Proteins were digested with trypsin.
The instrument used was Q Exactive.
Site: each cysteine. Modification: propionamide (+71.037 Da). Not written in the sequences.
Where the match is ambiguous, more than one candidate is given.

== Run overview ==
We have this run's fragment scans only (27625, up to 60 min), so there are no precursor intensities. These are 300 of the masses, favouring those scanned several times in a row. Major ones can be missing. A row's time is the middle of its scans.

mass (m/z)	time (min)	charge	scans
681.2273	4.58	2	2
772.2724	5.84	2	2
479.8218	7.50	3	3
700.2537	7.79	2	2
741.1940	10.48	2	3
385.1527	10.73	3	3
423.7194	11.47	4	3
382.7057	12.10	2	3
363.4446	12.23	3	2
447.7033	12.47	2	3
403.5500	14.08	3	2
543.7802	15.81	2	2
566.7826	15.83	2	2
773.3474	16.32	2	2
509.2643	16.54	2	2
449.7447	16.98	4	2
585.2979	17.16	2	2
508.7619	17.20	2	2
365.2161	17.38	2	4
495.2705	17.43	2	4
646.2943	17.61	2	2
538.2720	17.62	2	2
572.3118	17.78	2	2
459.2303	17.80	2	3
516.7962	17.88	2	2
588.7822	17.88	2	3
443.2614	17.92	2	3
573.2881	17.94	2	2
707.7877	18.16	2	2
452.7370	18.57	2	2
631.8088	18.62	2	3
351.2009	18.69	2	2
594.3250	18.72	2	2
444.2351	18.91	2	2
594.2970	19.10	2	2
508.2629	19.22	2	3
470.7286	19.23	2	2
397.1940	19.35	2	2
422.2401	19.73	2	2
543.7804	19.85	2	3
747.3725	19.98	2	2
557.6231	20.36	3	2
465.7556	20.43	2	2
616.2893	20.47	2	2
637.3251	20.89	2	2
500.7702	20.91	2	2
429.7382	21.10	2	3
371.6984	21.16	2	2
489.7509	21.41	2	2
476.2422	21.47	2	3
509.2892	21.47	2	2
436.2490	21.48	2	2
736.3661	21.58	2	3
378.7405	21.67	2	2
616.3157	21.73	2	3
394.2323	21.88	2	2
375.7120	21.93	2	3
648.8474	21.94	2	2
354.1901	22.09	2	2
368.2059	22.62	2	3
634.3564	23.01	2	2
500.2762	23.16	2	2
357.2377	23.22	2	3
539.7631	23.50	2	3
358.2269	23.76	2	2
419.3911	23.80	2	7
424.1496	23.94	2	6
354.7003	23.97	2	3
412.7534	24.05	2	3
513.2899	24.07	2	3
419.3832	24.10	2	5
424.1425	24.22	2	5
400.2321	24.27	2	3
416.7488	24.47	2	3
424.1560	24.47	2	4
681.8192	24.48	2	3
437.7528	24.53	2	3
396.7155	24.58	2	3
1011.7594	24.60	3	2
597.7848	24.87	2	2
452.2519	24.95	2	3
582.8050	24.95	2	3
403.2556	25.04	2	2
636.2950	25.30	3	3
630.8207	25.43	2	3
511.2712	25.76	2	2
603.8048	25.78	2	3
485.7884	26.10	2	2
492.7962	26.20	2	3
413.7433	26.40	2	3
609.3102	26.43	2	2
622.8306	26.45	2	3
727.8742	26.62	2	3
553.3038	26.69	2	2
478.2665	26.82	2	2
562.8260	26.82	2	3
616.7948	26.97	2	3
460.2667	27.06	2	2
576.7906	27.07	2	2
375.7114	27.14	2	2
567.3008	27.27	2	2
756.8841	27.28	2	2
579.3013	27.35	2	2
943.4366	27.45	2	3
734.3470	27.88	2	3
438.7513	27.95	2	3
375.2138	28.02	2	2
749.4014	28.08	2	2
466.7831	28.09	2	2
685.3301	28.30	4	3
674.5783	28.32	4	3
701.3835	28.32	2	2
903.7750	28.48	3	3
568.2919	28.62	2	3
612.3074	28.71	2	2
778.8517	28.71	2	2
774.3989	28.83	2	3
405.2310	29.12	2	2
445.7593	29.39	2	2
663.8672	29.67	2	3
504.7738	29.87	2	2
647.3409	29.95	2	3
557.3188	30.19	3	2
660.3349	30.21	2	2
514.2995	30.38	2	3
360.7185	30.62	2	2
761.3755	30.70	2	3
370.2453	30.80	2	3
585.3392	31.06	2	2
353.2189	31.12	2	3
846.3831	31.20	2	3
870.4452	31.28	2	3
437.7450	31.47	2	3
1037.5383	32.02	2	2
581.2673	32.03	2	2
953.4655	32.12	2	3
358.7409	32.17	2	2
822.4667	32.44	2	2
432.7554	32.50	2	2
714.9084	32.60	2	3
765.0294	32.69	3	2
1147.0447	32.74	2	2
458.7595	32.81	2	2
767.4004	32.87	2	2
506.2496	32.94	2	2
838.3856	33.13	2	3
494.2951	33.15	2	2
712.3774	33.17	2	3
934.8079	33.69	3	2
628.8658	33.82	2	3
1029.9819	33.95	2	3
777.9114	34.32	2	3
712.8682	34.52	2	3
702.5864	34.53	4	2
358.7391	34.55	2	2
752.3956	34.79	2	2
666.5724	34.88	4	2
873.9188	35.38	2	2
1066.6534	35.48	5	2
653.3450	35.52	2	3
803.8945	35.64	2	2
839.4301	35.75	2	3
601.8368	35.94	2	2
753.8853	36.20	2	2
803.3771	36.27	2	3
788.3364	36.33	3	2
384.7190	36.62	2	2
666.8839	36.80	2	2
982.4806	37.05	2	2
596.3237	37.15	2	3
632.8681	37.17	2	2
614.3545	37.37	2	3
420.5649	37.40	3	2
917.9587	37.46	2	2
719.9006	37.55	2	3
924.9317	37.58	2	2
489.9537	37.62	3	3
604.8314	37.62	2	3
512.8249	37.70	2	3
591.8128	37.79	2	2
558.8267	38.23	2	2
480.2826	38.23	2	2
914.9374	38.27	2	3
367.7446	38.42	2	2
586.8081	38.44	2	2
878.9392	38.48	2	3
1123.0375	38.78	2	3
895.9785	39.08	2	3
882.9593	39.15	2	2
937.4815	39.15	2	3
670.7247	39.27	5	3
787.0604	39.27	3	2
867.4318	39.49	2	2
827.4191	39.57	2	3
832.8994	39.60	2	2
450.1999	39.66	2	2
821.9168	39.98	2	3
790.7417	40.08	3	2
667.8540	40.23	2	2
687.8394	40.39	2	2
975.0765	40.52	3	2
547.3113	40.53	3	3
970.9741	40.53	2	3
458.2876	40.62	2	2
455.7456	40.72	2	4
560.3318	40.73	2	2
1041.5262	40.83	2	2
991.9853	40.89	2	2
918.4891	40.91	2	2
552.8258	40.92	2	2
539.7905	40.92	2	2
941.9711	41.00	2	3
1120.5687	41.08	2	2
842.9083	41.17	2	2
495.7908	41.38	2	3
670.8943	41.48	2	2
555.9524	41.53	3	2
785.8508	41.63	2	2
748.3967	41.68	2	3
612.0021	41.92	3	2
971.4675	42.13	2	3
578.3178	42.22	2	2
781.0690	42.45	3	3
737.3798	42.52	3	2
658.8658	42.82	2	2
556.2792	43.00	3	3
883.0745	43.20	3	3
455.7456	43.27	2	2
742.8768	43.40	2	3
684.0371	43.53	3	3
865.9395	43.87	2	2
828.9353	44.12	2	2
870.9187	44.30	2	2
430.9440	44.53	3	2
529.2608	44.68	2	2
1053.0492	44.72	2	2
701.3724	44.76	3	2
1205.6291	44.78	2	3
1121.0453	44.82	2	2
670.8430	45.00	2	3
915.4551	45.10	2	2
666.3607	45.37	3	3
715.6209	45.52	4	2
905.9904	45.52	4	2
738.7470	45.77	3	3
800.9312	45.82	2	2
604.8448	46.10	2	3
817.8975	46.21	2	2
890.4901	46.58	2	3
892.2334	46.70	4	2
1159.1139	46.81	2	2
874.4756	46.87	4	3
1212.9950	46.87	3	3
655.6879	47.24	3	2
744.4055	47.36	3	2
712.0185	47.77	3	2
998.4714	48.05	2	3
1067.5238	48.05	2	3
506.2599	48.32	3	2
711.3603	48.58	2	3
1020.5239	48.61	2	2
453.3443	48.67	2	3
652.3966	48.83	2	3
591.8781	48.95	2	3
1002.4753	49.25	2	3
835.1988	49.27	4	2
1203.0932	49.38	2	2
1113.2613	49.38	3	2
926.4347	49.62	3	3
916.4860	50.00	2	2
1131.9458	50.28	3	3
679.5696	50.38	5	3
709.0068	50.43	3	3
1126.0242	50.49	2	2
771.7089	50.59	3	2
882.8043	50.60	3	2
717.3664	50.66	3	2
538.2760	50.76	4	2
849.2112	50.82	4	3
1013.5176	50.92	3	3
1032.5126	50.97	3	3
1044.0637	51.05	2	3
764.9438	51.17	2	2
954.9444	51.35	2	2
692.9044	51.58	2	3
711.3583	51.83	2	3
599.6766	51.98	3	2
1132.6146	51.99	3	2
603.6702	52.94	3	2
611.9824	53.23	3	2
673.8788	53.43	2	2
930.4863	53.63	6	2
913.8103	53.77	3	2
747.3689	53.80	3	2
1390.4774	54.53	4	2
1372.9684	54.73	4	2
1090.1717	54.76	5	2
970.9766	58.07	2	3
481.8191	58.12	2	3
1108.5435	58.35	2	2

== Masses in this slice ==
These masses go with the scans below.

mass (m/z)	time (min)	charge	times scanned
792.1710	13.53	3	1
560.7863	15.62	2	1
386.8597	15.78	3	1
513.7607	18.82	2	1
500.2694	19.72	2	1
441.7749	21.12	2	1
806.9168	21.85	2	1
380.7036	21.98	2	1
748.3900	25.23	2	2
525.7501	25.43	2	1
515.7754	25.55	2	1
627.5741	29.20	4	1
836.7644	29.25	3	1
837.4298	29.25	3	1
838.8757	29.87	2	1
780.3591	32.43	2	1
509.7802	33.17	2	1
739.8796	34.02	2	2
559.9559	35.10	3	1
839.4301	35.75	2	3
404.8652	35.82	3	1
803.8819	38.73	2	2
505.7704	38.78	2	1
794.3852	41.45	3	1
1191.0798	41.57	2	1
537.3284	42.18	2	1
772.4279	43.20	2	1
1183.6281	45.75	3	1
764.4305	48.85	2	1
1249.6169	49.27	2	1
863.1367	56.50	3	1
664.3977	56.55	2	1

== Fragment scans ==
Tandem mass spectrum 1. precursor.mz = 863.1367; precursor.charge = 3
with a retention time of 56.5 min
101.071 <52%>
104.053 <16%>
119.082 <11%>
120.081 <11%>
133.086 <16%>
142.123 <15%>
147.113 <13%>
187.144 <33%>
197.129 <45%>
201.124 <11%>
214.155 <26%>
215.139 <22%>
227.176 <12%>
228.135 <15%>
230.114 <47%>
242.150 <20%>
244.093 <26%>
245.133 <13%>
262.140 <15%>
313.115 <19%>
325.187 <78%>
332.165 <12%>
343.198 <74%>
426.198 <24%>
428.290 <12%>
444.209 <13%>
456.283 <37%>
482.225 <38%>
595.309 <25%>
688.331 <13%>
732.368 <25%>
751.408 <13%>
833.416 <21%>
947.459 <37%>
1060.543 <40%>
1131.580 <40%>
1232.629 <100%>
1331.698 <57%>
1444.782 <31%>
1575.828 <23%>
Ion assignments:
- 147.113: y1
- 262.140: y2
- 482.225: y4
- 595.309: y5
- 732.368: y6
- 833.416: y7
- 947.459: y8
- 1060.543: y9
- 1131.580: y10
- 1232.629: y11
- 1331.698: y12
- 1444.782: y13
- 1575.828: y14
- 215.139: b2
- 343.198: b3
- 456.283: b4
- 197.129: b2-H2O
- 325.187: b3-H2O
- 187.144: a2
- 428.290: a4
- 201.124: internal SL
- 214.155: internal QL-CO
- 227.176: internal LL
- 228.135: internal LN
- 230.114: internal TQ
- 242.150: internal QL
- 244.093: internal NE
- 245.133: internal LM
- 332.165: internal SLM
- 444.209: internal LNES
- 101.071: immonium Q
- 104.053: immonium M
Peptide: ITQLLNESLMLVTALNTHIGYDK (prob. 0.99)

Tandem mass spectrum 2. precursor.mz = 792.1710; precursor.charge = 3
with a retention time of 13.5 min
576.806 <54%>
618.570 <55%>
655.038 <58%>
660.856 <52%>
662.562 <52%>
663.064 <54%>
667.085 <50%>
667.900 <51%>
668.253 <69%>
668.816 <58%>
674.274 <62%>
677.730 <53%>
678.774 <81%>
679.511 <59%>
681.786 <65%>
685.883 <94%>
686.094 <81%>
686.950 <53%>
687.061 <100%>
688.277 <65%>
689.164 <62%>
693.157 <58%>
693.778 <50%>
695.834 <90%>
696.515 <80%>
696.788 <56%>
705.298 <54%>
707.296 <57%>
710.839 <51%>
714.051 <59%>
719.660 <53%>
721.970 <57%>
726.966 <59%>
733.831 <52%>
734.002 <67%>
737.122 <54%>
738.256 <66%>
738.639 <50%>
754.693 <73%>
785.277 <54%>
Ion assignments: no assignments
Peptide: no reliable match

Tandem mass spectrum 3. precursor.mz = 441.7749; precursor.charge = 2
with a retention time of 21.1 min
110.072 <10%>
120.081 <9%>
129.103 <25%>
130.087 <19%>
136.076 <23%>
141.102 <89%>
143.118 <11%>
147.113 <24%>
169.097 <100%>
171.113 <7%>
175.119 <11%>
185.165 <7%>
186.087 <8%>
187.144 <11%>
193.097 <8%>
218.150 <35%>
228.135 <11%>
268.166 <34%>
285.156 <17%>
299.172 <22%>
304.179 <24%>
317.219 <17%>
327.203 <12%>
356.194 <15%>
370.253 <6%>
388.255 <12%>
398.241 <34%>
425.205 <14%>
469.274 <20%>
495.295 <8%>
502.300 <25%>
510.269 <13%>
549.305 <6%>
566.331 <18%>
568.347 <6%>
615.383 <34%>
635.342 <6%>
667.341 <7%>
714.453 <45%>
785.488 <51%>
Ion assignments: no assignments
Peptide: not identified

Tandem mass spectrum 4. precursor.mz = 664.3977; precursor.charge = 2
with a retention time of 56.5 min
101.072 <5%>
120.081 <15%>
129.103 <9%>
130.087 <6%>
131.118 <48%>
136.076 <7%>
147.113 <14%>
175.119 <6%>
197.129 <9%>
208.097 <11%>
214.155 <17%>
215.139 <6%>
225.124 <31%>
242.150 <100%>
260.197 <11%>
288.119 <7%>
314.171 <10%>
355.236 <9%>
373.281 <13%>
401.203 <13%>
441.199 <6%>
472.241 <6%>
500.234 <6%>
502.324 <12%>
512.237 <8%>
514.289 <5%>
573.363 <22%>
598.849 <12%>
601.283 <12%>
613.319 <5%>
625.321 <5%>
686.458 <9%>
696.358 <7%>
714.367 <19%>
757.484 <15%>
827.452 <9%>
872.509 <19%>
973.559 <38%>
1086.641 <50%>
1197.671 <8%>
Ion assignments:
- 147.113: y1
- 260.197: y2
- 373.281: y3
- 502.324: y4
- 573.363: y5
- 757.484: y7
- 872.509: y8
- 973.559: y9
- 1086.641: y10
- 242.150: b2
- 355.236: b3
- 129.103: y1-H2O
- 130.087: y1-NH3
- 1197.671: y11-NH3
- 598.849: y11-H2O++
- 225.124: b2-NH3
- 625.321: b6-NH3
- 214.155: a2
- 197.129: internal LT-H2O
- 215.139: internal LT
- 288.119: internal TDA
- 314.171: internal IAE
- 401.203: internal LTDA
- 101.072: immonium Q
Peptide: IQLTDAIAELLK (prob. 0.99)

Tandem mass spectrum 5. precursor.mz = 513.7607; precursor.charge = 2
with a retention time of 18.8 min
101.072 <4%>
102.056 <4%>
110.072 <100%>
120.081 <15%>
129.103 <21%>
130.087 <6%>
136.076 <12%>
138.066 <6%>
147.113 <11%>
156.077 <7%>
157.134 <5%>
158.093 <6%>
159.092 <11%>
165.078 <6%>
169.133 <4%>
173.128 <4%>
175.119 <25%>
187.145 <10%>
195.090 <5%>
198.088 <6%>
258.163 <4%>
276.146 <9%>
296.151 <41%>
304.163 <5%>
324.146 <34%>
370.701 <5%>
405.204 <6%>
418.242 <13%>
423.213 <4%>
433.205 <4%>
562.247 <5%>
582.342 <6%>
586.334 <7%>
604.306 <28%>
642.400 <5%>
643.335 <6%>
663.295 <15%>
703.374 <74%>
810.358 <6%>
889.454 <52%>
Ion assignments:
- 175.119: y1
- 418.242: y4
- 604.306: y6
- 703.374: y7
- 889.454: y8
- 324.146: b2
- 423.213: b3
- 158.093: y1-NH3
- 405.204: b3-H2O
- 296.151: a2
- 102.056: immonium E
- 110.072: immonium H
- 159.092: immonium W
Peptide: HWVGESGVR (prob. 0.99)

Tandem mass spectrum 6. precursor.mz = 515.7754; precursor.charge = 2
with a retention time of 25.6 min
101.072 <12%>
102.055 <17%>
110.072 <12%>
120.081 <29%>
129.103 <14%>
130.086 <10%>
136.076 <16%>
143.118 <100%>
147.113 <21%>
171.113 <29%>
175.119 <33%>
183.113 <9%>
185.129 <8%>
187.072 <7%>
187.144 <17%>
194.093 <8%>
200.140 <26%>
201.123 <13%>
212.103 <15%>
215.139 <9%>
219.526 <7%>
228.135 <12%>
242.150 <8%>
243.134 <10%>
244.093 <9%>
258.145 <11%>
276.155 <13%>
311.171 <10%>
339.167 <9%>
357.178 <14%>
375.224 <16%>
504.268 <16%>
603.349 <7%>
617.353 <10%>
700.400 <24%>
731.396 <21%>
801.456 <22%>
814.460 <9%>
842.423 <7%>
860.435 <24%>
Ion assignments:
- 147.113: y1
- 276.155: y2
- 375.224: y3
- 504.268: y4
- 617.353: y5
- 731.396: y6
- 860.435: y7
- 171.113: b2
- 129.103: y1-H2O
- 130.086: y1-NH3
- 258.145: y2-H2O
- 842.423: y7-H2O
- 143.118: a2
- 200.140: internal NI-CO
- 215.139: internal LE-CO
- 228.135: internal NI
- 243.134: internal LE
- 244.093: internal EN
- 339.167: internal LEN-H2O
- 357.178: internal LEN
- 102.055: immonium E
Peptide: GLENIEVEK (prob. 0.99)

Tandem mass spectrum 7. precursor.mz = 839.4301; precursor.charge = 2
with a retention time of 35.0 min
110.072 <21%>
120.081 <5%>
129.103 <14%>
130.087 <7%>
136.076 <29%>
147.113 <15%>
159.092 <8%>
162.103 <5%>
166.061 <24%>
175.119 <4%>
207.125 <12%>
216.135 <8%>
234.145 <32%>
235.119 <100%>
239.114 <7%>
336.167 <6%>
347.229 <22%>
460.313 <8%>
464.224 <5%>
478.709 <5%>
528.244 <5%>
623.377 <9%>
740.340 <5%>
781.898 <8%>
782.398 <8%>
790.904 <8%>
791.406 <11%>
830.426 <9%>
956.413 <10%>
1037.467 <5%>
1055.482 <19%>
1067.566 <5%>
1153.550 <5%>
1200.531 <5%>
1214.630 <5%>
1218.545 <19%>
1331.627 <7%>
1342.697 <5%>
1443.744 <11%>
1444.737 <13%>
Ion assignments:
- 147.113: y1
- 234.145: y2
- 347.229: y3
- 460.313: y4
- 623.377: y5
- 1067.566: y9
- 1214.630: y10
- 1342.697: y11
- 1443.744: y12
- 790.904: y13++
- 235.119: b2
- 336.167: b3
- 464.224: b4
- 740.340: b6
- 956.413: b8
- 478.709: b8++
- 1055.482: b9
- 528.244: b9++
- 1218.545: b10
- 1331.627: b11
- 129.103: y1-H2O
- 130.087: y1-NH3
- 216.135: y2-H2O
- 781.898: y13-H2O++
- 1037.467: b9-H2O
- 1200.531: b10-H2O
- 207.125: a2
- 830.426: parent-H2O++
- 239.114: internal HT
- 110.072: immonium H
- 120.081: immonium F
- 136.076: immonium Y
- 782.398: y13-H2O++ isotope
- 791.406: y13++ isotope
- 1444.737: y12 isotope
Peptide: PHTQFESEVYILSK (prob. 0.99)

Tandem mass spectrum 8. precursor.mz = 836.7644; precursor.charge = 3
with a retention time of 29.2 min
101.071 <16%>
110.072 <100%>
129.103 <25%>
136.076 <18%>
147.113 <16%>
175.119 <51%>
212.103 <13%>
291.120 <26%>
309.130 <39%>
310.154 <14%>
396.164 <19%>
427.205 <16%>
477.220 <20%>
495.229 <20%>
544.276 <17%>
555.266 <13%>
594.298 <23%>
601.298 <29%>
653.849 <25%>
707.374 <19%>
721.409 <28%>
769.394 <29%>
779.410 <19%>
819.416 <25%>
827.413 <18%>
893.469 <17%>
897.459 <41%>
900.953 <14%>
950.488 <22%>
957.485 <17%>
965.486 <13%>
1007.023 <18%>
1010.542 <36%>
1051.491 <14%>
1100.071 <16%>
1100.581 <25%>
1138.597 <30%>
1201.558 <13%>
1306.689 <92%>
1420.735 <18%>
Ion assignments:
- 175.119: y1
- 427.205: y3
- 555.266: y4
- 769.394: y6
- 897.459: y7
- 1010.542: y8
- 1138.597: y9
- 1306.689: y11
- 653.849: y11++
- 1420.735: y12
- 779.410: y13++
- 900.953: y15++
- 957.485: y16++
- 1007.023: y17++
- 1100.071: y19++
- 309.130: b3
- 396.164: b4
- 495.229: b5
- 594.298: b6
- 707.374: b7
- 893.469: b8
- 950.488: b9
- 544.276: b10++
- 601.298: b11++
- 291.120: b3-H2O
- 477.220: b5-H2O
- 1100.581: b20-H2O++
- 212.103: internal NP
- 101.071: immonium Q
- 110.072: immonium H
Peptide: NGHSVVLWGHNPAQIQTLQHDR isolated at M+1 (prob. 0.99)

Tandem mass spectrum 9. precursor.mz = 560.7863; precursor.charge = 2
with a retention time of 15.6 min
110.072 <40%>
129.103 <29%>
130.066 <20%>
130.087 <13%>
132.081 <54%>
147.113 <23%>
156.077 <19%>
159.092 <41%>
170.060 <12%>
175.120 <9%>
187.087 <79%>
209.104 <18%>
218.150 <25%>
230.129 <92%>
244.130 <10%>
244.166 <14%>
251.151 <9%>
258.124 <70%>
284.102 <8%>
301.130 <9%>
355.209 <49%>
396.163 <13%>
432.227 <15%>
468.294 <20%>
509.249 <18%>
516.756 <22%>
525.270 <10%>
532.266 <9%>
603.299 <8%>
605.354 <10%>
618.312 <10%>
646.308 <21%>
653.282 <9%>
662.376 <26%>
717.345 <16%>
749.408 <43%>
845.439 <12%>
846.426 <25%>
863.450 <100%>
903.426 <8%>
Ion assignments:
- 147.113: y1
- 218.150: y2
- 355.209: y3
- 468.294: y4
- 605.354: y5
- 662.376: y6
- 749.408: y7
- 863.450: y8
- 432.227: y8++
- 525.270: y9++
- 258.124: b2
- 653.282: b6
- 903.426: b8
- 129.103: y1-H2O
- 130.087: y1-NH3
- 845.439: y8-H2O
- 846.426: y8-NH3
- 516.756: y9-NH3++
- 230.129: a2
- 209.104: internal HA
- 251.151: internal HL
- 301.130: internal WN
- 396.163: internal NSGH
- 110.072: immonium H
- 159.092: immonium W
Peptide: AWNSGHLHAK (prob. 0.99)

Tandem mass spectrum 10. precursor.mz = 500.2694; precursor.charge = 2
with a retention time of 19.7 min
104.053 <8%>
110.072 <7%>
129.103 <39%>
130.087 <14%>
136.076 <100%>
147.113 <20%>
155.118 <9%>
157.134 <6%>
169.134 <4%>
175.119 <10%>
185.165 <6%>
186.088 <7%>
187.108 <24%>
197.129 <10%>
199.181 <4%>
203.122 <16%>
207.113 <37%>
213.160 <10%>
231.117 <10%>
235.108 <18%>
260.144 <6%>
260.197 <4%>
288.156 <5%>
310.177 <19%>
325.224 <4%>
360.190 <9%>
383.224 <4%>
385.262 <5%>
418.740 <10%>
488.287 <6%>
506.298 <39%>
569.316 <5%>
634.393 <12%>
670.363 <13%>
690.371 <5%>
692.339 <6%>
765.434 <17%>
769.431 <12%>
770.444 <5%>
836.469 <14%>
Ion assignments:
- 147.113: y1
- 310.177: y2
- 506.298: y4
- 634.393: y5
- 765.434: y6
- 383.224: y6++
- 836.469: y7
- 418.740: y7++
- 235.108: b2
- 690.371: b6
- 129.103: y1-H2O
- 130.087: y1-NH3
- 488.287: y4-H2O
- 207.113: a2
- 169.134: internal PV-CO
- 197.129: internal PV
- 260.144: internal MK
- 325.224: internal KPV
- 360.190: internal PVY
- 104.053: immonium M
- 136.076: immonium Y
Peptide: YAMKPVYK (prob. 0.99)

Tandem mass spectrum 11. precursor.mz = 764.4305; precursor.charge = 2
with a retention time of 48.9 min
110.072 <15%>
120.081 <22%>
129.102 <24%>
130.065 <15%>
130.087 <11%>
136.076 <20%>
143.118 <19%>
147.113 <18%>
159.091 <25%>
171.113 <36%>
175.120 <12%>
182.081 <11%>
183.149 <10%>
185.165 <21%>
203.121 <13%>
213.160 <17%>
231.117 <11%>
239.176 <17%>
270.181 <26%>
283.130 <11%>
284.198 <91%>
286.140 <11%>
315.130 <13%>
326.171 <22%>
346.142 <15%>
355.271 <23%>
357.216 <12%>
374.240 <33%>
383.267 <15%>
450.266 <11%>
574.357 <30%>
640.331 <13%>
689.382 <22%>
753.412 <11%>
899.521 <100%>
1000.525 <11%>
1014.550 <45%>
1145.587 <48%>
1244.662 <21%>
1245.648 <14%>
Ion assignments:
- 147.113: y1
- 374.240: y3
- 574.357: y5
- 689.382: y6
- 899.521: y8
- 450.266: y8++
- 1014.550: y9
- 1145.587: y10
- 1244.662: y11
- 171.113: b2
- 284.198: b3
- 383.267: b4
- 129.102: y1-H2O
- 130.087: y1-NH3
- 357.216: y3-NH3
- 143.118: a2
- 355.271: a4
- 185.165: internal IV-CO
- 203.121: internal VM-CO
- 213.160: internal IV
- 231.117: internal VM
- 270.181: internal GIV
- 326.171: internal DPI
- 346.142: internal VMD
- 640.331: internal PIDSIN
Peptide: LGIVMDPIDSINIK (prob. 0.99)

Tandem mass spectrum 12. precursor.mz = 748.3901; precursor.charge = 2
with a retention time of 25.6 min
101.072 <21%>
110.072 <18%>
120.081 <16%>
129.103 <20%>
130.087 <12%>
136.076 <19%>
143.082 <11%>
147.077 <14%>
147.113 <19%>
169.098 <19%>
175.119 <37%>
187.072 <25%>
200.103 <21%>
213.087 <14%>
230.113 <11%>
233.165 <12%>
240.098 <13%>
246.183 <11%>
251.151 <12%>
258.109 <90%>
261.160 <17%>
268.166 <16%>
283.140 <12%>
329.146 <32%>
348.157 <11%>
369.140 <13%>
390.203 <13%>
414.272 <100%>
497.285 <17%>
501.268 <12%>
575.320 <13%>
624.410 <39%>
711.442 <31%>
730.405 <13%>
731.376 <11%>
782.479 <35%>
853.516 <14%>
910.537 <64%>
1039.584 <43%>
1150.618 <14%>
Ion assignments:
- 147.113: y1
- 246.183: y2
- 414.272: y4
- 624.410: y6
- 711.442: y7
- 782.479: y8
- 853.516: y9
- 910.537: y10
- 1039.584: y11
- 187.072: b2
- 258.109: b3
- 329.146: b4
- 129.103: y1-H2O
- 130.087: y1-NH3
- 1150.618: y12-NH3
- 575.320: y12-H2O++
- 240.098: b3-H2O
- 230.113: a3
- 143.082: internal AA
- 169.098: internal PA
- 200.103: internal AQ
- 268.166: internal PAV
- 101.072: immonium Q
Peptide: ADAAQEGAASPLPAVK (prob. 0.99)

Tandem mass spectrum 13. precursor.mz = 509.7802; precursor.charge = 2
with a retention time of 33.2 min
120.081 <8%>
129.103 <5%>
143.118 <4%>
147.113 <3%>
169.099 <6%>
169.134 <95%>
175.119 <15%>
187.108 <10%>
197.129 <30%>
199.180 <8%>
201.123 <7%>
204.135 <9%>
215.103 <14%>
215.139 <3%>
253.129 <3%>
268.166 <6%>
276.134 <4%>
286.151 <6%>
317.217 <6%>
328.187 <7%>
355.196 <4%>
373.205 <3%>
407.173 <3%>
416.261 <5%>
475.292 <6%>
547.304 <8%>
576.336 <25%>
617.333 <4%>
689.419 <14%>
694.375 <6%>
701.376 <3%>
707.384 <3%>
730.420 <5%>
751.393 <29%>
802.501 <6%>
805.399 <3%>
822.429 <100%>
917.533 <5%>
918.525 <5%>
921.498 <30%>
Ion assignments:
- 175.119: y1
- 416.261: y3
- 547.304: y4
- 694.375: y5
- 751.393: y6
- 822.429: y7
- 921.498: y8
- 197.129: b2
- 268.166: b3
- 286.151: y2-NH3
- 805.399: y7-NH3
- 169.134: a2
- 276.134: internal AGF
- 407.173: internal AGFM
- 120.081: immonium F
Peptide: PVAGFMLQR (prob. 0.99)

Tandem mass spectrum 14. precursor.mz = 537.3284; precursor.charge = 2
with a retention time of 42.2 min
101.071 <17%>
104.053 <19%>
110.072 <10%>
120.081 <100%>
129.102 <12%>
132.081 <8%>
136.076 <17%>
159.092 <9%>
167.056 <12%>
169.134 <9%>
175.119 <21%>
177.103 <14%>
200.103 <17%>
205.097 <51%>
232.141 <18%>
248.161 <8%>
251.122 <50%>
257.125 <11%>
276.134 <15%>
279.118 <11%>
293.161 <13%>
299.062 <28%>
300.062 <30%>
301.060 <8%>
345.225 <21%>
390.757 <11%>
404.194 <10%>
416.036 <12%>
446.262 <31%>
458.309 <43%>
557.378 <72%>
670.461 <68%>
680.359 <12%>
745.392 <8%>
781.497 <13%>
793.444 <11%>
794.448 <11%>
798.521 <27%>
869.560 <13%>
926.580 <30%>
Ion assignments:
- 175.119: y1
- 232.141: y2
- 345.225: y3
- 458.309: y4
- 557.378: y5
- 670.461: y6
- 798.521: y7
- 869.560: y8
- 926.580: y9
- 205.097: b2
- 276.134: b3
- 404.194: b4
- 781.497: y7-NH3
- 177.103: a2
- 200.103: internal AQ
- 257.125: internal GAQ
- 101.071: immonium Q
- 120.081: immonium F
Peptide: FGAQLVLLGR (prob. 0.99)

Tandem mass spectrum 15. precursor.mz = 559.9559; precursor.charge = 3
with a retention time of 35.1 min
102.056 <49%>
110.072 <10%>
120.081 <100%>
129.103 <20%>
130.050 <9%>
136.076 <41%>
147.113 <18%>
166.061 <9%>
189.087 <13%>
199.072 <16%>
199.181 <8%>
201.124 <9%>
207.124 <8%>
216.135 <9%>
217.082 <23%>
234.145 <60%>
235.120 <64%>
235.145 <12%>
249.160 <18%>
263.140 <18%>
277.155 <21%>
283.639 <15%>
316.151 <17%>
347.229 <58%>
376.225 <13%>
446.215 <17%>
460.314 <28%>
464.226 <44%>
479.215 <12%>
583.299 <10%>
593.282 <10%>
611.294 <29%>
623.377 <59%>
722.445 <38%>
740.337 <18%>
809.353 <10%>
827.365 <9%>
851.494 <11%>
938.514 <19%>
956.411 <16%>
Same neutral mass as scan 7, in a different charge state and at about the same time. Recurring here: that scan's b4, b6, b8, y1, y2, y3, y4 and y5.
Ion assignments:
- 147.113: y1
- 234.145: y2
- 347.229: y3
- 460.314: y4
- 623.377: y5
- 722.445: y6
- 851.494: y7
- 938.514: y8
- 235.120: b2
- 464.226: b4
- 611.294: b5
- 740.337: b6
- 827.365: b7
- 956.411: b8
- 129.103: y1-H2O
- 216.135: y2-H2O
- 446.215: b4-H2O
- 593.282: b5-H2O
- 809.353: b7-H2O
- 207.124: a2
- 583.299: a5
- 189.087: internal ES-CO
- 199.072: internal ES-H2O
- 201.124: internal LS
- 217.082: internal ES
- 235.145: internal VY-CO
- 249.160: internal YI-CO
- 263.140: internal VY
- 277.155: internal YI
- 316.151: internal SEV
- 376.225: internal VYI
- 479.215: internal SEVY
- 102.056: immonium E
- 110.072: immonium H
- 120.081: immonium F
- 136.076: immonium Y
Peptide: PHTQFESEVYILSK (prob. 0.99)

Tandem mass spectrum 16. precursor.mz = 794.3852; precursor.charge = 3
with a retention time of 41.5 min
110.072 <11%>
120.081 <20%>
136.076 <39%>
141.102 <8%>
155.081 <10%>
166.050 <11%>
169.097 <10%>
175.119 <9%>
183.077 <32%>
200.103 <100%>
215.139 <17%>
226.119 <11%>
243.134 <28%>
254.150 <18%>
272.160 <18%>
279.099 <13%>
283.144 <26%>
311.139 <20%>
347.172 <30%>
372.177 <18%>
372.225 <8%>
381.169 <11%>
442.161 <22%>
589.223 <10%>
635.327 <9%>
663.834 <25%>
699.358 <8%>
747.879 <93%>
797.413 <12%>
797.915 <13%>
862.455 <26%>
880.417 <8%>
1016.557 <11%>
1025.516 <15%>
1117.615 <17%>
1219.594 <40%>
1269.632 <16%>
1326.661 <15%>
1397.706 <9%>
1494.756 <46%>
Ion assignments:
- 372.225: y4
- 862.455: y8
- 1025.516: y9
- 1269.632: y11
- 635.327: y11++
- 1326.661: y12
- 663.834: y12++
- 1397.706: y13
- 699.358: y13++
- 1494.756: y14
- 747.879: y14++
- 797.413: y15++
- 200.103: b2
- 347.172: b3
- 183.077: b2-NH3
- 141.102: internal PA-CO
- 155.081: internal GP
- 169.097: internal PA
- 226.119: internal PAG
- 279.099: internal YD
- 283.144: internal FY-CO
- 311.139: internal FY
- 442.161: internal YYD
- 120.081: immonium F
- 136.076: immonium Y
- 797.915: y15++ isotope
Peptide: AQFYYDVPAGPFYGYNRPGAK (prob. 0.99)

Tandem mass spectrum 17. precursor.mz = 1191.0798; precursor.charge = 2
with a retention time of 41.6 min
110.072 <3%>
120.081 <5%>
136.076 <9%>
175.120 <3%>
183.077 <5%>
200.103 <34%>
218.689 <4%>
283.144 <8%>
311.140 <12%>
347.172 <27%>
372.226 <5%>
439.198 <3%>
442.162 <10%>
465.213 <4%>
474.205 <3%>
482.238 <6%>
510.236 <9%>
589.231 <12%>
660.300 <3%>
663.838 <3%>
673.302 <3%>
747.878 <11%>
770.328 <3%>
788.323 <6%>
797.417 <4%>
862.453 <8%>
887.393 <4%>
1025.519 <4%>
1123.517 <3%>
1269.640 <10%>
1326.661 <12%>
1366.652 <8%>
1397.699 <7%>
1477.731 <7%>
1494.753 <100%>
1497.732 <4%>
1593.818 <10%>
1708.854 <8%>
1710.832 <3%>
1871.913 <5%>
Same neutral mass as scan 16, at another charge and at about the same time. Recurring here: scan 16's y9, y11, y12, y12++, y13, y14, y14++ and y15++.
Ion assignments:
- 372.226: y4
- 862.453: y8
- 1025.519: y9
- 1269.640: y11
- 1326.661: y12
- 663.838: y12++
- 1397.699: y13
- 1494.753: y14
- 747.878: y14++
- 1593.818: y15
- 797.417: y15++
- 1708.854: y16
- 1871.913: y17
- 200.103: b2
- 347.172: b3
- 510.236: b4
- 673.302: b5
- 788.323: b6
- 887.393: b7
- 1477.731: y14-NH3
- 183.077: b2-NH3
- 482.238: a4
- 283.144: internal FY-CO
- 311.140: internal FY
- 439.198: internal QFY
- 442.162: internal YYD
- 465.213: internal GPFY
- 474.205: internal FYY
- 589.231: internal FYYD
- 120.081: immonium F
- 136.076: immonium Y
Peptide: AQFYYDVPAGPFYGYNRPGAK (prob. 0.99)

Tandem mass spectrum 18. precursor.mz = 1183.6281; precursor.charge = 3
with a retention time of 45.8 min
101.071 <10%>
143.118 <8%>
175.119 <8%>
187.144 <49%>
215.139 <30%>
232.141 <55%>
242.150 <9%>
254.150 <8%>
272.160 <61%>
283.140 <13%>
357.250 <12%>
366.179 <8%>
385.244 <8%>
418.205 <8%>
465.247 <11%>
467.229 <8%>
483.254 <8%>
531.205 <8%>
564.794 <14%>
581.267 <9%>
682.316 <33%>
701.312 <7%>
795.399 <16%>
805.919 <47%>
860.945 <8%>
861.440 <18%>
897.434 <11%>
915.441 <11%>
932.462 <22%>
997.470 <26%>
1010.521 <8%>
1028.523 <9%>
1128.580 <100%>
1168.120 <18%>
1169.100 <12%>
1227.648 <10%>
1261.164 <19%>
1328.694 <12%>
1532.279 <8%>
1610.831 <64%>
Ion assignments:
- 175.119: y1
- 232.141: y2
- 418.205: y4
- 581.267: y5
- 682.316: y6
- 795.399: y7
- 932.462: y8
- 1128.580: y10
- 564.794: y10++
- 1227.648: y11
- 1610.831: y15
- 805.919: y15++
- 1168.120: y22++
- 1261.164: y24++
- 1532.279: y29++
- 215.139: b2
- 272.160: b3
- 385.244: b4
- 915.441: b9
- 1028.523: b10
- 860.945: y16-H2O++
- 861.440: y16-NH3++
- 254.150: b3-H2O
- 897.434: b9-H2O
- 1010.521: b10-H2O
- 187.144: a2
- 357.250: a4
- 242.150: internal QI
- 283.140: internal QPG
- 483.254: internal PGQTV
- 101.071: immonium Q
Peptide: TLGLTGDEQISVGGLQQLQPGQTVPVHITYADGR (prob. 0.90)

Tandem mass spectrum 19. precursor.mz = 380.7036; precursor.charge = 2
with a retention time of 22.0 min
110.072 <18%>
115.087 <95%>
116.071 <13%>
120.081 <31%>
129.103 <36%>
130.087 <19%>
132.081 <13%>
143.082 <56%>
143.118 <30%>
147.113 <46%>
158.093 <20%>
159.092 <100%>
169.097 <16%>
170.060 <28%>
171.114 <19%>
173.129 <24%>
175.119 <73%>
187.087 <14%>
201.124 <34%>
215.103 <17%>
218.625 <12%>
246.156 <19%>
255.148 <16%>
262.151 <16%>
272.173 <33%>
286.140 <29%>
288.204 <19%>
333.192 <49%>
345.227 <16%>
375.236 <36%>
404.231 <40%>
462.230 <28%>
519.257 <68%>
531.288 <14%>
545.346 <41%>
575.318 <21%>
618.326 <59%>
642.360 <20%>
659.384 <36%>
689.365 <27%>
Ion assignments:
- 147.113: y1
- 333.192: y2
- 404.231: y3
- 519.257: y4
- 618.326: y5
- 689.365: y6
- 143.082: b2
- 129.103: y1-H2O
- 130.087: y1-NH3
- 115.087: a2
- 143.118: internal AV-CO
- 171.114: internal AV
- 215.103: internal VD
- 286.140: internal AVD
- 159.092: immonium W
Peptide: AAVDAWK (prob. 0.99)

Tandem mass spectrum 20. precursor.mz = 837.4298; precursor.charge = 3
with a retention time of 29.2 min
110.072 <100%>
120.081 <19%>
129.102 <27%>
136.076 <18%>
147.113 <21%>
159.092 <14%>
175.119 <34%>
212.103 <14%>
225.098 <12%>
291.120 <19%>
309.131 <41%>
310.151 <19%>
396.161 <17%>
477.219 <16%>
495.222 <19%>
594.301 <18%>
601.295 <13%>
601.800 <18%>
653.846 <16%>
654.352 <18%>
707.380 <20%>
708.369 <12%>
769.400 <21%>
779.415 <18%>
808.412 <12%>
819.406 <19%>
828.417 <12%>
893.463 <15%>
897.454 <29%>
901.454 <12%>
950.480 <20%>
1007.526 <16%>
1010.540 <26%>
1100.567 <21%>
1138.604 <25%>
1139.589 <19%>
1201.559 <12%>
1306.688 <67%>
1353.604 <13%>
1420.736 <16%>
Ion assignments:
- 175.119: y1
- 769.400: y6
- 897.454: y7
- 1010.540: y8
- 1138.604: y9
- 1306.688: y11
- 653.846: y11++
- 808.412: y14++
- 901.454: y15++
- 1007.526: y17++
- 1100.567: y19++
- 309.131: b3
- 396.161: b4
- 495.222: b5
- 594.301: b6
- 707.380: b7
- 893.463: b8
- 950.480: b9
- 601.800: b11++
- 291.120: b3-H2O
- 477.219: b5-H2O
- 225.098: internal HS
- 110.072: immonium H
- 159.092: immonium W
- 654.352: y11++ isotope
Peptide: NGHSVVLWGHN[+0.9840]PAQIQTLQHDR isolated at M+2 (prob. 0.85)

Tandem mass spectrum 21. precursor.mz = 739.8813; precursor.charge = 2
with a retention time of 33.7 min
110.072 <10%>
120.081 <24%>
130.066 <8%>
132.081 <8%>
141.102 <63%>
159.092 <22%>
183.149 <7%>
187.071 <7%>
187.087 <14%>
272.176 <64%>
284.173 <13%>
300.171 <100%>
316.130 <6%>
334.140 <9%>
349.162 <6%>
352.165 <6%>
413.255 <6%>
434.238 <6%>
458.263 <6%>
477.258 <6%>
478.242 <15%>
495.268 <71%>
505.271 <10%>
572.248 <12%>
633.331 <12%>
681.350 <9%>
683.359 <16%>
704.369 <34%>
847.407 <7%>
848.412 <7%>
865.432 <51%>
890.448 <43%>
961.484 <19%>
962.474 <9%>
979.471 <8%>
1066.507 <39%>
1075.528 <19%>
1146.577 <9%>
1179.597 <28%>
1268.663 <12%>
Ion assignments:
- 284.173: y2
- 495.268: y4
- 681.350: y5
- 865.432: y7
- 979.471: y8
- 1066.507: y9
- 1179.597: y10
- 300.171: b2
- 413.255: b3
- 477.258: y4-H2O
- 478.242: y4-NH3
- 848.412: y7-NH3
- 272.176: a2
- 349.162: internal PNH
- 110.072: immonium H
- 159.092: immonium W
Peptide: IWISNPSWPNHK (prob. 0.99)
Further peaks fit a co-eluting peptide: EGFANAWAQAGTTR, 2+, precursor 740.35. Ions: b2 187.071, b3 334.140, y4 434.238, y5 505.271, y6 633.331, y7 704.369, y8 890.448, y9 961.484, y10 1075.528

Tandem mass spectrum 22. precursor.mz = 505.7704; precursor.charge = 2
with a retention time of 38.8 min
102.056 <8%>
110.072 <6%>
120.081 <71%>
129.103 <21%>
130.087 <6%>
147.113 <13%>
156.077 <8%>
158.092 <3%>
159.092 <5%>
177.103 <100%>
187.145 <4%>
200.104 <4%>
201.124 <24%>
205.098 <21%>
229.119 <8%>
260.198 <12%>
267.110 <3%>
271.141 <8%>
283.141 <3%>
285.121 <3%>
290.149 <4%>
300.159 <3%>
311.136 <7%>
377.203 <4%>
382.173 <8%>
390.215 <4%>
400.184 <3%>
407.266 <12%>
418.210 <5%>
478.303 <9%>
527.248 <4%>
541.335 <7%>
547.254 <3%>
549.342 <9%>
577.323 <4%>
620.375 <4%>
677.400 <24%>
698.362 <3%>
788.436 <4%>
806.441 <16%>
Ion assignments:
- 147.113: y1
- 260.198: y2
- 407.266: y3
- 478.303: y4
- 549.342: y5
- 620.375: y6
- 677.400: y7
- 806.441: y8
- 205.098: b2
- 129.103: y1-H2O
- 130.087: y1-NH3
- 788.436: y8-H2O
- 177.103: a2
- 200.104: internal GAA
- 271.141: internal GAAA
- 290.149: internal AAF
- 102.056: immonium E
- 120.081: immonium F
Peptide: GFEGAAAFLK (prob. 0.99)

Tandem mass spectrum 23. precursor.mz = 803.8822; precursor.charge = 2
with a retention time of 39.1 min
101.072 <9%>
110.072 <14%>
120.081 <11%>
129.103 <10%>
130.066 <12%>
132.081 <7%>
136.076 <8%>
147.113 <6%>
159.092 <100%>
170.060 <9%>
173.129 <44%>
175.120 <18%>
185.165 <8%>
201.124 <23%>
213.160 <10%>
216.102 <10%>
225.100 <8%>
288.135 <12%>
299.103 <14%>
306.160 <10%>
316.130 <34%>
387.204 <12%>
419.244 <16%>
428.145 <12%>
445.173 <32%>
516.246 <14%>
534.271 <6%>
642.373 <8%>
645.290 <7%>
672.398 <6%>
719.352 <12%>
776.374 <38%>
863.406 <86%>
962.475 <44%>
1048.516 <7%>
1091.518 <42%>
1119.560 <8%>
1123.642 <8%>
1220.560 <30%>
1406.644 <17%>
Ion assignments:
- 175.120: y1
- 306.160: y2
- 419.244: y3
- 534.271: y4
- 719.352: y6
- 776.374: y7
- 863.406: y8
- 962.475: y9
- 1091.518: y10
- 1220.560: y11
- 1406.644: y12
- 201.124: b2
- 387.204: b3
- 516.246: b4
- 645.290: b5
- 173.129: a2
- 288.135: internal WE-CO
- 316.130: internal WE
- 445.173: internal WEE
- 101.072: immonium Q
- 159.092: immonium W
Peptide: TVWEEVSGGQDIMR (prob. 0.99)

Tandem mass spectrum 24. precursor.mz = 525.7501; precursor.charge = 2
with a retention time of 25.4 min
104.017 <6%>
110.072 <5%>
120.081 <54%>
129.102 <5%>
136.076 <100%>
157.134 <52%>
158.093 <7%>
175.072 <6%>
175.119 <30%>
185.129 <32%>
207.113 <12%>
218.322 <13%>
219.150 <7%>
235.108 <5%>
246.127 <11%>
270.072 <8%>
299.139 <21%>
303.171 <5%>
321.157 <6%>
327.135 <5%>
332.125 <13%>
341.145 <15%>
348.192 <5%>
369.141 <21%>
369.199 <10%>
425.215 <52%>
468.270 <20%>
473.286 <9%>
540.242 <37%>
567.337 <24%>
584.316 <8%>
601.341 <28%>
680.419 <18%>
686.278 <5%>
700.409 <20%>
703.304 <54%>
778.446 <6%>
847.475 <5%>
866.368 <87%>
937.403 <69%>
Ion assignments:
- 175.119: y1
- 425.215: y3
- 540.242: y4
- 703.304: y5
- 866.368: y6
- 937.403: y7
- 185.129: b2
- 348.192: b3
- 158.093: y1-NH3
- 321.157: y2-NH3
- 686.278: y5-NH3
- 157.134: a2
- 207.113: internal AY-CO
- 235.108: internal AY
- 299.139: internal YY-CO
- 327.135: internal YY
- 136.076: immonium Y
Peptide: IAYYDSYR (prob. 0.99)

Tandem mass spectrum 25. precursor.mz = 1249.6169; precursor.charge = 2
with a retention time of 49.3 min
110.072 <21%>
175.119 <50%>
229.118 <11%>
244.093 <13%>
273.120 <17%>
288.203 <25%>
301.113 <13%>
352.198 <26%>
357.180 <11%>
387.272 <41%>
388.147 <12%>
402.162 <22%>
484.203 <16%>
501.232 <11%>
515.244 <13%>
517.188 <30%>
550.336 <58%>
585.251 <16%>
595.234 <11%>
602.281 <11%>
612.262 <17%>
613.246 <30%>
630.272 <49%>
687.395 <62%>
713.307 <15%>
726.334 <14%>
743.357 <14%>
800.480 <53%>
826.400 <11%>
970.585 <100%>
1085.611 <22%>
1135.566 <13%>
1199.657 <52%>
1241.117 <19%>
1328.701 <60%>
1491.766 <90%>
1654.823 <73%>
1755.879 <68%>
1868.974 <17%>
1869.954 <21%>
Ion assignments:
- 175.119: y1
- 288.203: y2
- 387.272: y3
- 550.336: y4
- 687.395: y5
- 800.480: y6
- 970.585: y8
- 1085.611: y9
- 1199.657: y10
- 1328.701: y11
- 1491.766: y12
- 1654.823: y13
- 1755.879: y14
- 1868.974: y15
- 1135.566: y19++
- 229.118: b2
- 501.232: b5
- 630.272: b6
- 743.357: b7
- 484.203: b5-NH3
- 612.262: b6-H2O
- 613.246: b6-NH3
- 726.334: b7-NH3
- 826.400: b8-H2O
- 602.281: a6
- 244.093: internal NE
- 273.120: internal TGN
- 301.113: internal GNE
- 357.180: internal NEL
- 388.147: internal DTGN
- 402.162: internal TGNE
- 110.072: immonium H
Peptide: IDTGNELTYYENDGILHYVIR (prob. 0.99)

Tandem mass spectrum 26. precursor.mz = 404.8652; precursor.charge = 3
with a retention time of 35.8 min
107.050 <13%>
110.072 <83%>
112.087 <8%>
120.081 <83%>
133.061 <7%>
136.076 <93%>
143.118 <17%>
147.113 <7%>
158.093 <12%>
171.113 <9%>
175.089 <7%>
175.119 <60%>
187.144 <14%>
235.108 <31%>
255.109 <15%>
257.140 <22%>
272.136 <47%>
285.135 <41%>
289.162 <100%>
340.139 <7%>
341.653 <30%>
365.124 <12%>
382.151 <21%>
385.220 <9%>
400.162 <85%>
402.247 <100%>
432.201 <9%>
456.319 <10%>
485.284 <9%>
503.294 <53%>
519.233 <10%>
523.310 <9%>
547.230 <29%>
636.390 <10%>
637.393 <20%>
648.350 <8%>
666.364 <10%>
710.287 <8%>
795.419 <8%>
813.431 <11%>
Ion assignments:
- 175.119: y1
- 289.162: y2
- 402.247: y3
- 503.294: y4
- 666.364: y5
- 813.431: y6
- 400.162: b3
- 547.230: b4
- 710.287: b5
- 158.093: y1-NH3
- 272.136: y2-NH3
- 385.220: y3-NH3
- 485.284: y4-H2O
- 648.350: y5-H2O
- 795.419: y6-H2O
- 382.151: b3-H2O
- 235.108: a2
- 519.233: a4
- 257.140: internal FH-CO
- 285.135: internal FH
- 432.201: internal FHF
- 110.072: immonium H
- 112.087: immonium R-NH3
- 120.081: immonium F
- 136.076: immonium Y
Peptide: DFHFYTLNR (prob. 0.99)

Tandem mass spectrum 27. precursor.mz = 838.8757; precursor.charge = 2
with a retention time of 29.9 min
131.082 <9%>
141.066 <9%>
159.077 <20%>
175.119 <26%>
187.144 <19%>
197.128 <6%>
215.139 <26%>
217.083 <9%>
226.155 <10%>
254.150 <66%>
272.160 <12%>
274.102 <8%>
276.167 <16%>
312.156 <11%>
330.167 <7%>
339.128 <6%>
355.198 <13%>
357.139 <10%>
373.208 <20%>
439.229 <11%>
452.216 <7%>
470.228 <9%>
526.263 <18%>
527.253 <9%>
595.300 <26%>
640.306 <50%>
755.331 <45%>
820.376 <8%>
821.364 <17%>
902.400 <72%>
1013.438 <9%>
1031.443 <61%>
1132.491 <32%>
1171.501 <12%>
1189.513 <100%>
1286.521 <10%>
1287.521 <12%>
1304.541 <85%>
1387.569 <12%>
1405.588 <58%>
Ion assignments:
- 175.119: y1
- 276.167: y2
- 439.229: y3
- 526.263: y4
- 640.306: y5
- 755.331: y6
- 902.400: y7
- 1031.443: y8
- 1132.491: y9
- 1189.513: y10
- 1304.541: y11
- 1405.588: y12
- 159.077: b2
- 272.160: b3
- 373.208: b4
- 1013.438: y8-H2O
- 1171.501: y10-H2O
- 1286.521: y11-H2O
- 1287.521: y11-NH3
- 1387.569: y12-H2O
- 141.066: b2-H2O
- 254.150: b3-H2O
- 355.198: b4-H2O
- 470.228: b5-H2O
- 131.082: a2
- 187.144: internal TL-CO
- 197.128: internal TL-H2O
- 215.139: internal TL
- 217.083: internal TD
- 274.102: internal TDG
- 312.156: internal LTD-H2O
- 330.167: internal LTD
Peptide: GTLTDGTEFDNSYTR (prob. 0.99)

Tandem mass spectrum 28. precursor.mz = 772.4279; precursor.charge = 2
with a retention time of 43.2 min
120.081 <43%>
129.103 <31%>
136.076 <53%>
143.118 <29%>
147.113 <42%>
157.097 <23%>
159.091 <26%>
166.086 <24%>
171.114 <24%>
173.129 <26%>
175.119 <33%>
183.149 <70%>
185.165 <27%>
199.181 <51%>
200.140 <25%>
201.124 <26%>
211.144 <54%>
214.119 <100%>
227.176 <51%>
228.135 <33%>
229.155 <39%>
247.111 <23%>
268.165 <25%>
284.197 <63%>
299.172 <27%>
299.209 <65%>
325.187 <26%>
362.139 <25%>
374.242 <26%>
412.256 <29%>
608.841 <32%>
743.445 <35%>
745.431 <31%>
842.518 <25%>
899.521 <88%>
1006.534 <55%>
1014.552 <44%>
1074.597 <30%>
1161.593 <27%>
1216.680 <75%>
Relative to scan 11, the neutral mass is about 15.99 Da heavier. Recurring here: that scan's b2, b3, y1, y3, y8 and y9. Moved by the same mass: scan 11's y10 to 1161.593.
Ion assignments:
- 147.113: y1
- 374.242: y3
- 899.521: y8
- 1014.552: y9
- 1161.593: y10
- 171.114: b2
- 284.197: b3
- 129.103: y1-H2O
- 143.118: a2
- 362.139: internal VM[+15.9949]D
Peptide: LGIVM[+15.9949]DPIDSINIK (prob. 0.99)

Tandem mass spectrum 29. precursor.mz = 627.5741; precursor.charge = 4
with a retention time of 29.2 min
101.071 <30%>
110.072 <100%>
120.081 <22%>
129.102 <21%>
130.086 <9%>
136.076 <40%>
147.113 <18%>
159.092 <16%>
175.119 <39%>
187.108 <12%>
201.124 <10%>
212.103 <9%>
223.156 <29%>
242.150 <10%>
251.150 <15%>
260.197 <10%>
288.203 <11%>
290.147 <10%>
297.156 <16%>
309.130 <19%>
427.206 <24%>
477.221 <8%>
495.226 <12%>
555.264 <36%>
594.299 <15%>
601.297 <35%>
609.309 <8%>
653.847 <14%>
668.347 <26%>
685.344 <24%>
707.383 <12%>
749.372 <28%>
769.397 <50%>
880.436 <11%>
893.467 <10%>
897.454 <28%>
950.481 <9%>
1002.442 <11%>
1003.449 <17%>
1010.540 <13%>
Ion assignments:
- 175.119: y1
- 290.147: y2
- 427.206: y3
- 555.264: y4
- 668.347: y5
- 769.397: y6
- 897.454: y7
- 1010.540: y8
- 653.847: y11++
- 309.130: b3
- 495.226: b5
- 594.299: b6
- 707.383: b7
- 893.467: b8
- 950.481: b9
- 601.297: b11++
- 685.344: b13++
- 749.372: b14++
- 880.436: y7-NH3
- 477.221: b5-H2O
- 187.108: internal SV
- 212.103: internal NP
- 242.150: internal QI
- 297.156: internal PAQ
- 101.071: immonium Q
- 110.072: immonium H
- 159.092: immonium W
Peptide: NGHSVVLWGHNPAQIQTLQHDR (prob. 0.99)

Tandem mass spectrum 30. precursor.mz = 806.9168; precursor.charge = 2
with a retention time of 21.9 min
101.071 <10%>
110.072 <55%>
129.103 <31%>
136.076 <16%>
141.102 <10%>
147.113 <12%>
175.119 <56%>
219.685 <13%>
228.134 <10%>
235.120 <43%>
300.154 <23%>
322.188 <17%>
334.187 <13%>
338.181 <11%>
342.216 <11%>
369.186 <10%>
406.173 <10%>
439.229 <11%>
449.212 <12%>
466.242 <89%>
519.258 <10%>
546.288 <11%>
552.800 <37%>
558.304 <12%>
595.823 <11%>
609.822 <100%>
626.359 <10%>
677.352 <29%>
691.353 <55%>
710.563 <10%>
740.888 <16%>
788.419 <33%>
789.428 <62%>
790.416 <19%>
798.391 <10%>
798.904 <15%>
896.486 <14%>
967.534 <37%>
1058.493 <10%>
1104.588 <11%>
Ion assignments:
- 1058.493: y11
- 342.216: b4
- 626.359: b7
- 896.486: b11
- 967.534: b12
- 1104.588: b13
- 552.800: b13++
- 609.822: b14++
- 691.353: b15++
- 740.888: b16++
- 439.229: b5-NH3
- 798.391: parent-NH3++
- 110.072: immonium H
- 136.076: immonium Y
Peptide: KGGVNVAAGAAAHNYVN (prob. 0.99)

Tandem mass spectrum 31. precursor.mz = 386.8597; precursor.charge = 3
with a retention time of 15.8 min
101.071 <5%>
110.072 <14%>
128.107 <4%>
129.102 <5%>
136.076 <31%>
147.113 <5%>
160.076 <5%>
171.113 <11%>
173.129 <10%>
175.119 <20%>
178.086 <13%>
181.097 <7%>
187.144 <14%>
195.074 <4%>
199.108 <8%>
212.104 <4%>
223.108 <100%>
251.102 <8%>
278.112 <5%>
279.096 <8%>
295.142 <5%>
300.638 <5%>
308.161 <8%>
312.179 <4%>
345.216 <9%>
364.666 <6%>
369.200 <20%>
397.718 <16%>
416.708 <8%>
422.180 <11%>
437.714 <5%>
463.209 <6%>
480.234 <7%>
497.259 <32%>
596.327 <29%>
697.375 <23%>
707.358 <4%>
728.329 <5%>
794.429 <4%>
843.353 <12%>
Ion assignments:
- 175.119: y1
- 312.179: y2
- 369.200: y3
- 497.259: y4
- 596.327: y5
- 697.375: y6
- 794.429: y7
- 397.718: y7++
- 251.102: b2
- 480.234: y4-NH3
- 223.108: a2
- 171.113: internal PT-CO
- 181.097: internal PT-H2O
- 199.108: internal PT
- 212.104: internal NP
- 278.112: internal YN
- 101.071: immonium Q
- 110.072: immonium H
- 136.076: immonium Y
Peptide: SYNPTVQGHR (prob. 0.99)

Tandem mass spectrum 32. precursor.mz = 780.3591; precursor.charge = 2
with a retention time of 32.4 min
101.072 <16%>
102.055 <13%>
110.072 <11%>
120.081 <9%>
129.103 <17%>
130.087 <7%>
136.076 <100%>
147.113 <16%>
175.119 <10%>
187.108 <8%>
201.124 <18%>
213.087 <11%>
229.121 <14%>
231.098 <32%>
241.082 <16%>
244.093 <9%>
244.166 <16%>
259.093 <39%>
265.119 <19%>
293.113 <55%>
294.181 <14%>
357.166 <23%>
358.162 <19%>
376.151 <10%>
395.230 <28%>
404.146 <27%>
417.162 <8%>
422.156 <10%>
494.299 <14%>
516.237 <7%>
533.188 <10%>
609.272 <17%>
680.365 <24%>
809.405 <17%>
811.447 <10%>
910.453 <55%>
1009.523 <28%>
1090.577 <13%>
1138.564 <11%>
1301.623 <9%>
Ion assignments:
- 147.113: y1
- 294.181: y2
- 395.230: y3
- 494.299: y4
- 680.365: y6
- 809.405: y7
- 910.453: y8
- 1009.523: y9
- 1138.564: y10
- 1301.623: y11
- 259.093: b2
- 422.156: b3
- 129.103: y1-H2O
- 130.087: y1-NH3
- 241.082: b2-H2O
- 404.146: b3-H2O
- 533.188: b4-H2O
- 102.055: a1
- 231.098: a2
- 201.124: internal VT
- 229.121: internal EV
- 265.119: internal EY-CO
- 293.113: internal EY
- 417.162: internal TEGE
- 120.081: immonium F
- 136.076: immonium Y
Peptide: EEYEVTEGEVTFK (prob. 0.99)

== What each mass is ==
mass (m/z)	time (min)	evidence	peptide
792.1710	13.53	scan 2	no label
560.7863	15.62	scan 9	AWNSGHLHAK
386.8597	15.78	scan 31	SYNPTVQGHR
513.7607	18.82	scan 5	HWVGESGVR
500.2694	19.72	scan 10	YAMKPVYK
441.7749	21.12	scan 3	no label
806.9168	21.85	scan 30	KGGVNVAAGAAAHNYVN
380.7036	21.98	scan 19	AAVDAWK
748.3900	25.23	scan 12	ADAAQEGAASPLPAVK
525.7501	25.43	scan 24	IAYYDSYR
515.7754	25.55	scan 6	GLENIEVEK
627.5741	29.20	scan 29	NGHSVVLWGHNPAQIQTLQHDR
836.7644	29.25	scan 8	NGHSVVLWGHNPAQIQTLQHDR isolated at M+1
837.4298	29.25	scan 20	NGHSVVLWGHN[+0.9840]PAQIQTLQHDR isolated at M+2
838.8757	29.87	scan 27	GTLTDGTEFDNSYTR
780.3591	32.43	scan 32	EEYEVTEGEVTFK
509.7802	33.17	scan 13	PVAGFMLQR
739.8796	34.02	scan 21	IWISNPSWPNHK
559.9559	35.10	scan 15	PHTQFESEVYILSK
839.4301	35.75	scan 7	PHTQFESEVYILSK
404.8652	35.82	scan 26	DFHFYTLNR
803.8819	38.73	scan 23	TVWEEVSGGQDIMR
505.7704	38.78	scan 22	GFEGAAAFLK
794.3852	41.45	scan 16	AQFYYDVPAGPFYGYNRPGAK
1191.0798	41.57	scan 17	AQFYYDVPAGPFYGYNRPGAK
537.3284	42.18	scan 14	FGAQLVLLGR
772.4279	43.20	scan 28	LGIVM[+15.9949]DPIDSINIK
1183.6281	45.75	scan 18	TLGLTGDEQISVGGLQQLQPGQTVPVHITYADGR
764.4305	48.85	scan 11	LGIVMDPIDSINIK
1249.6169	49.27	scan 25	IDTGNELTYYENDGILHYVIR
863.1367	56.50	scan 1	ITQLLNESLMLVTALNTHIGYDK
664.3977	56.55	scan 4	IQLTDAIAELLK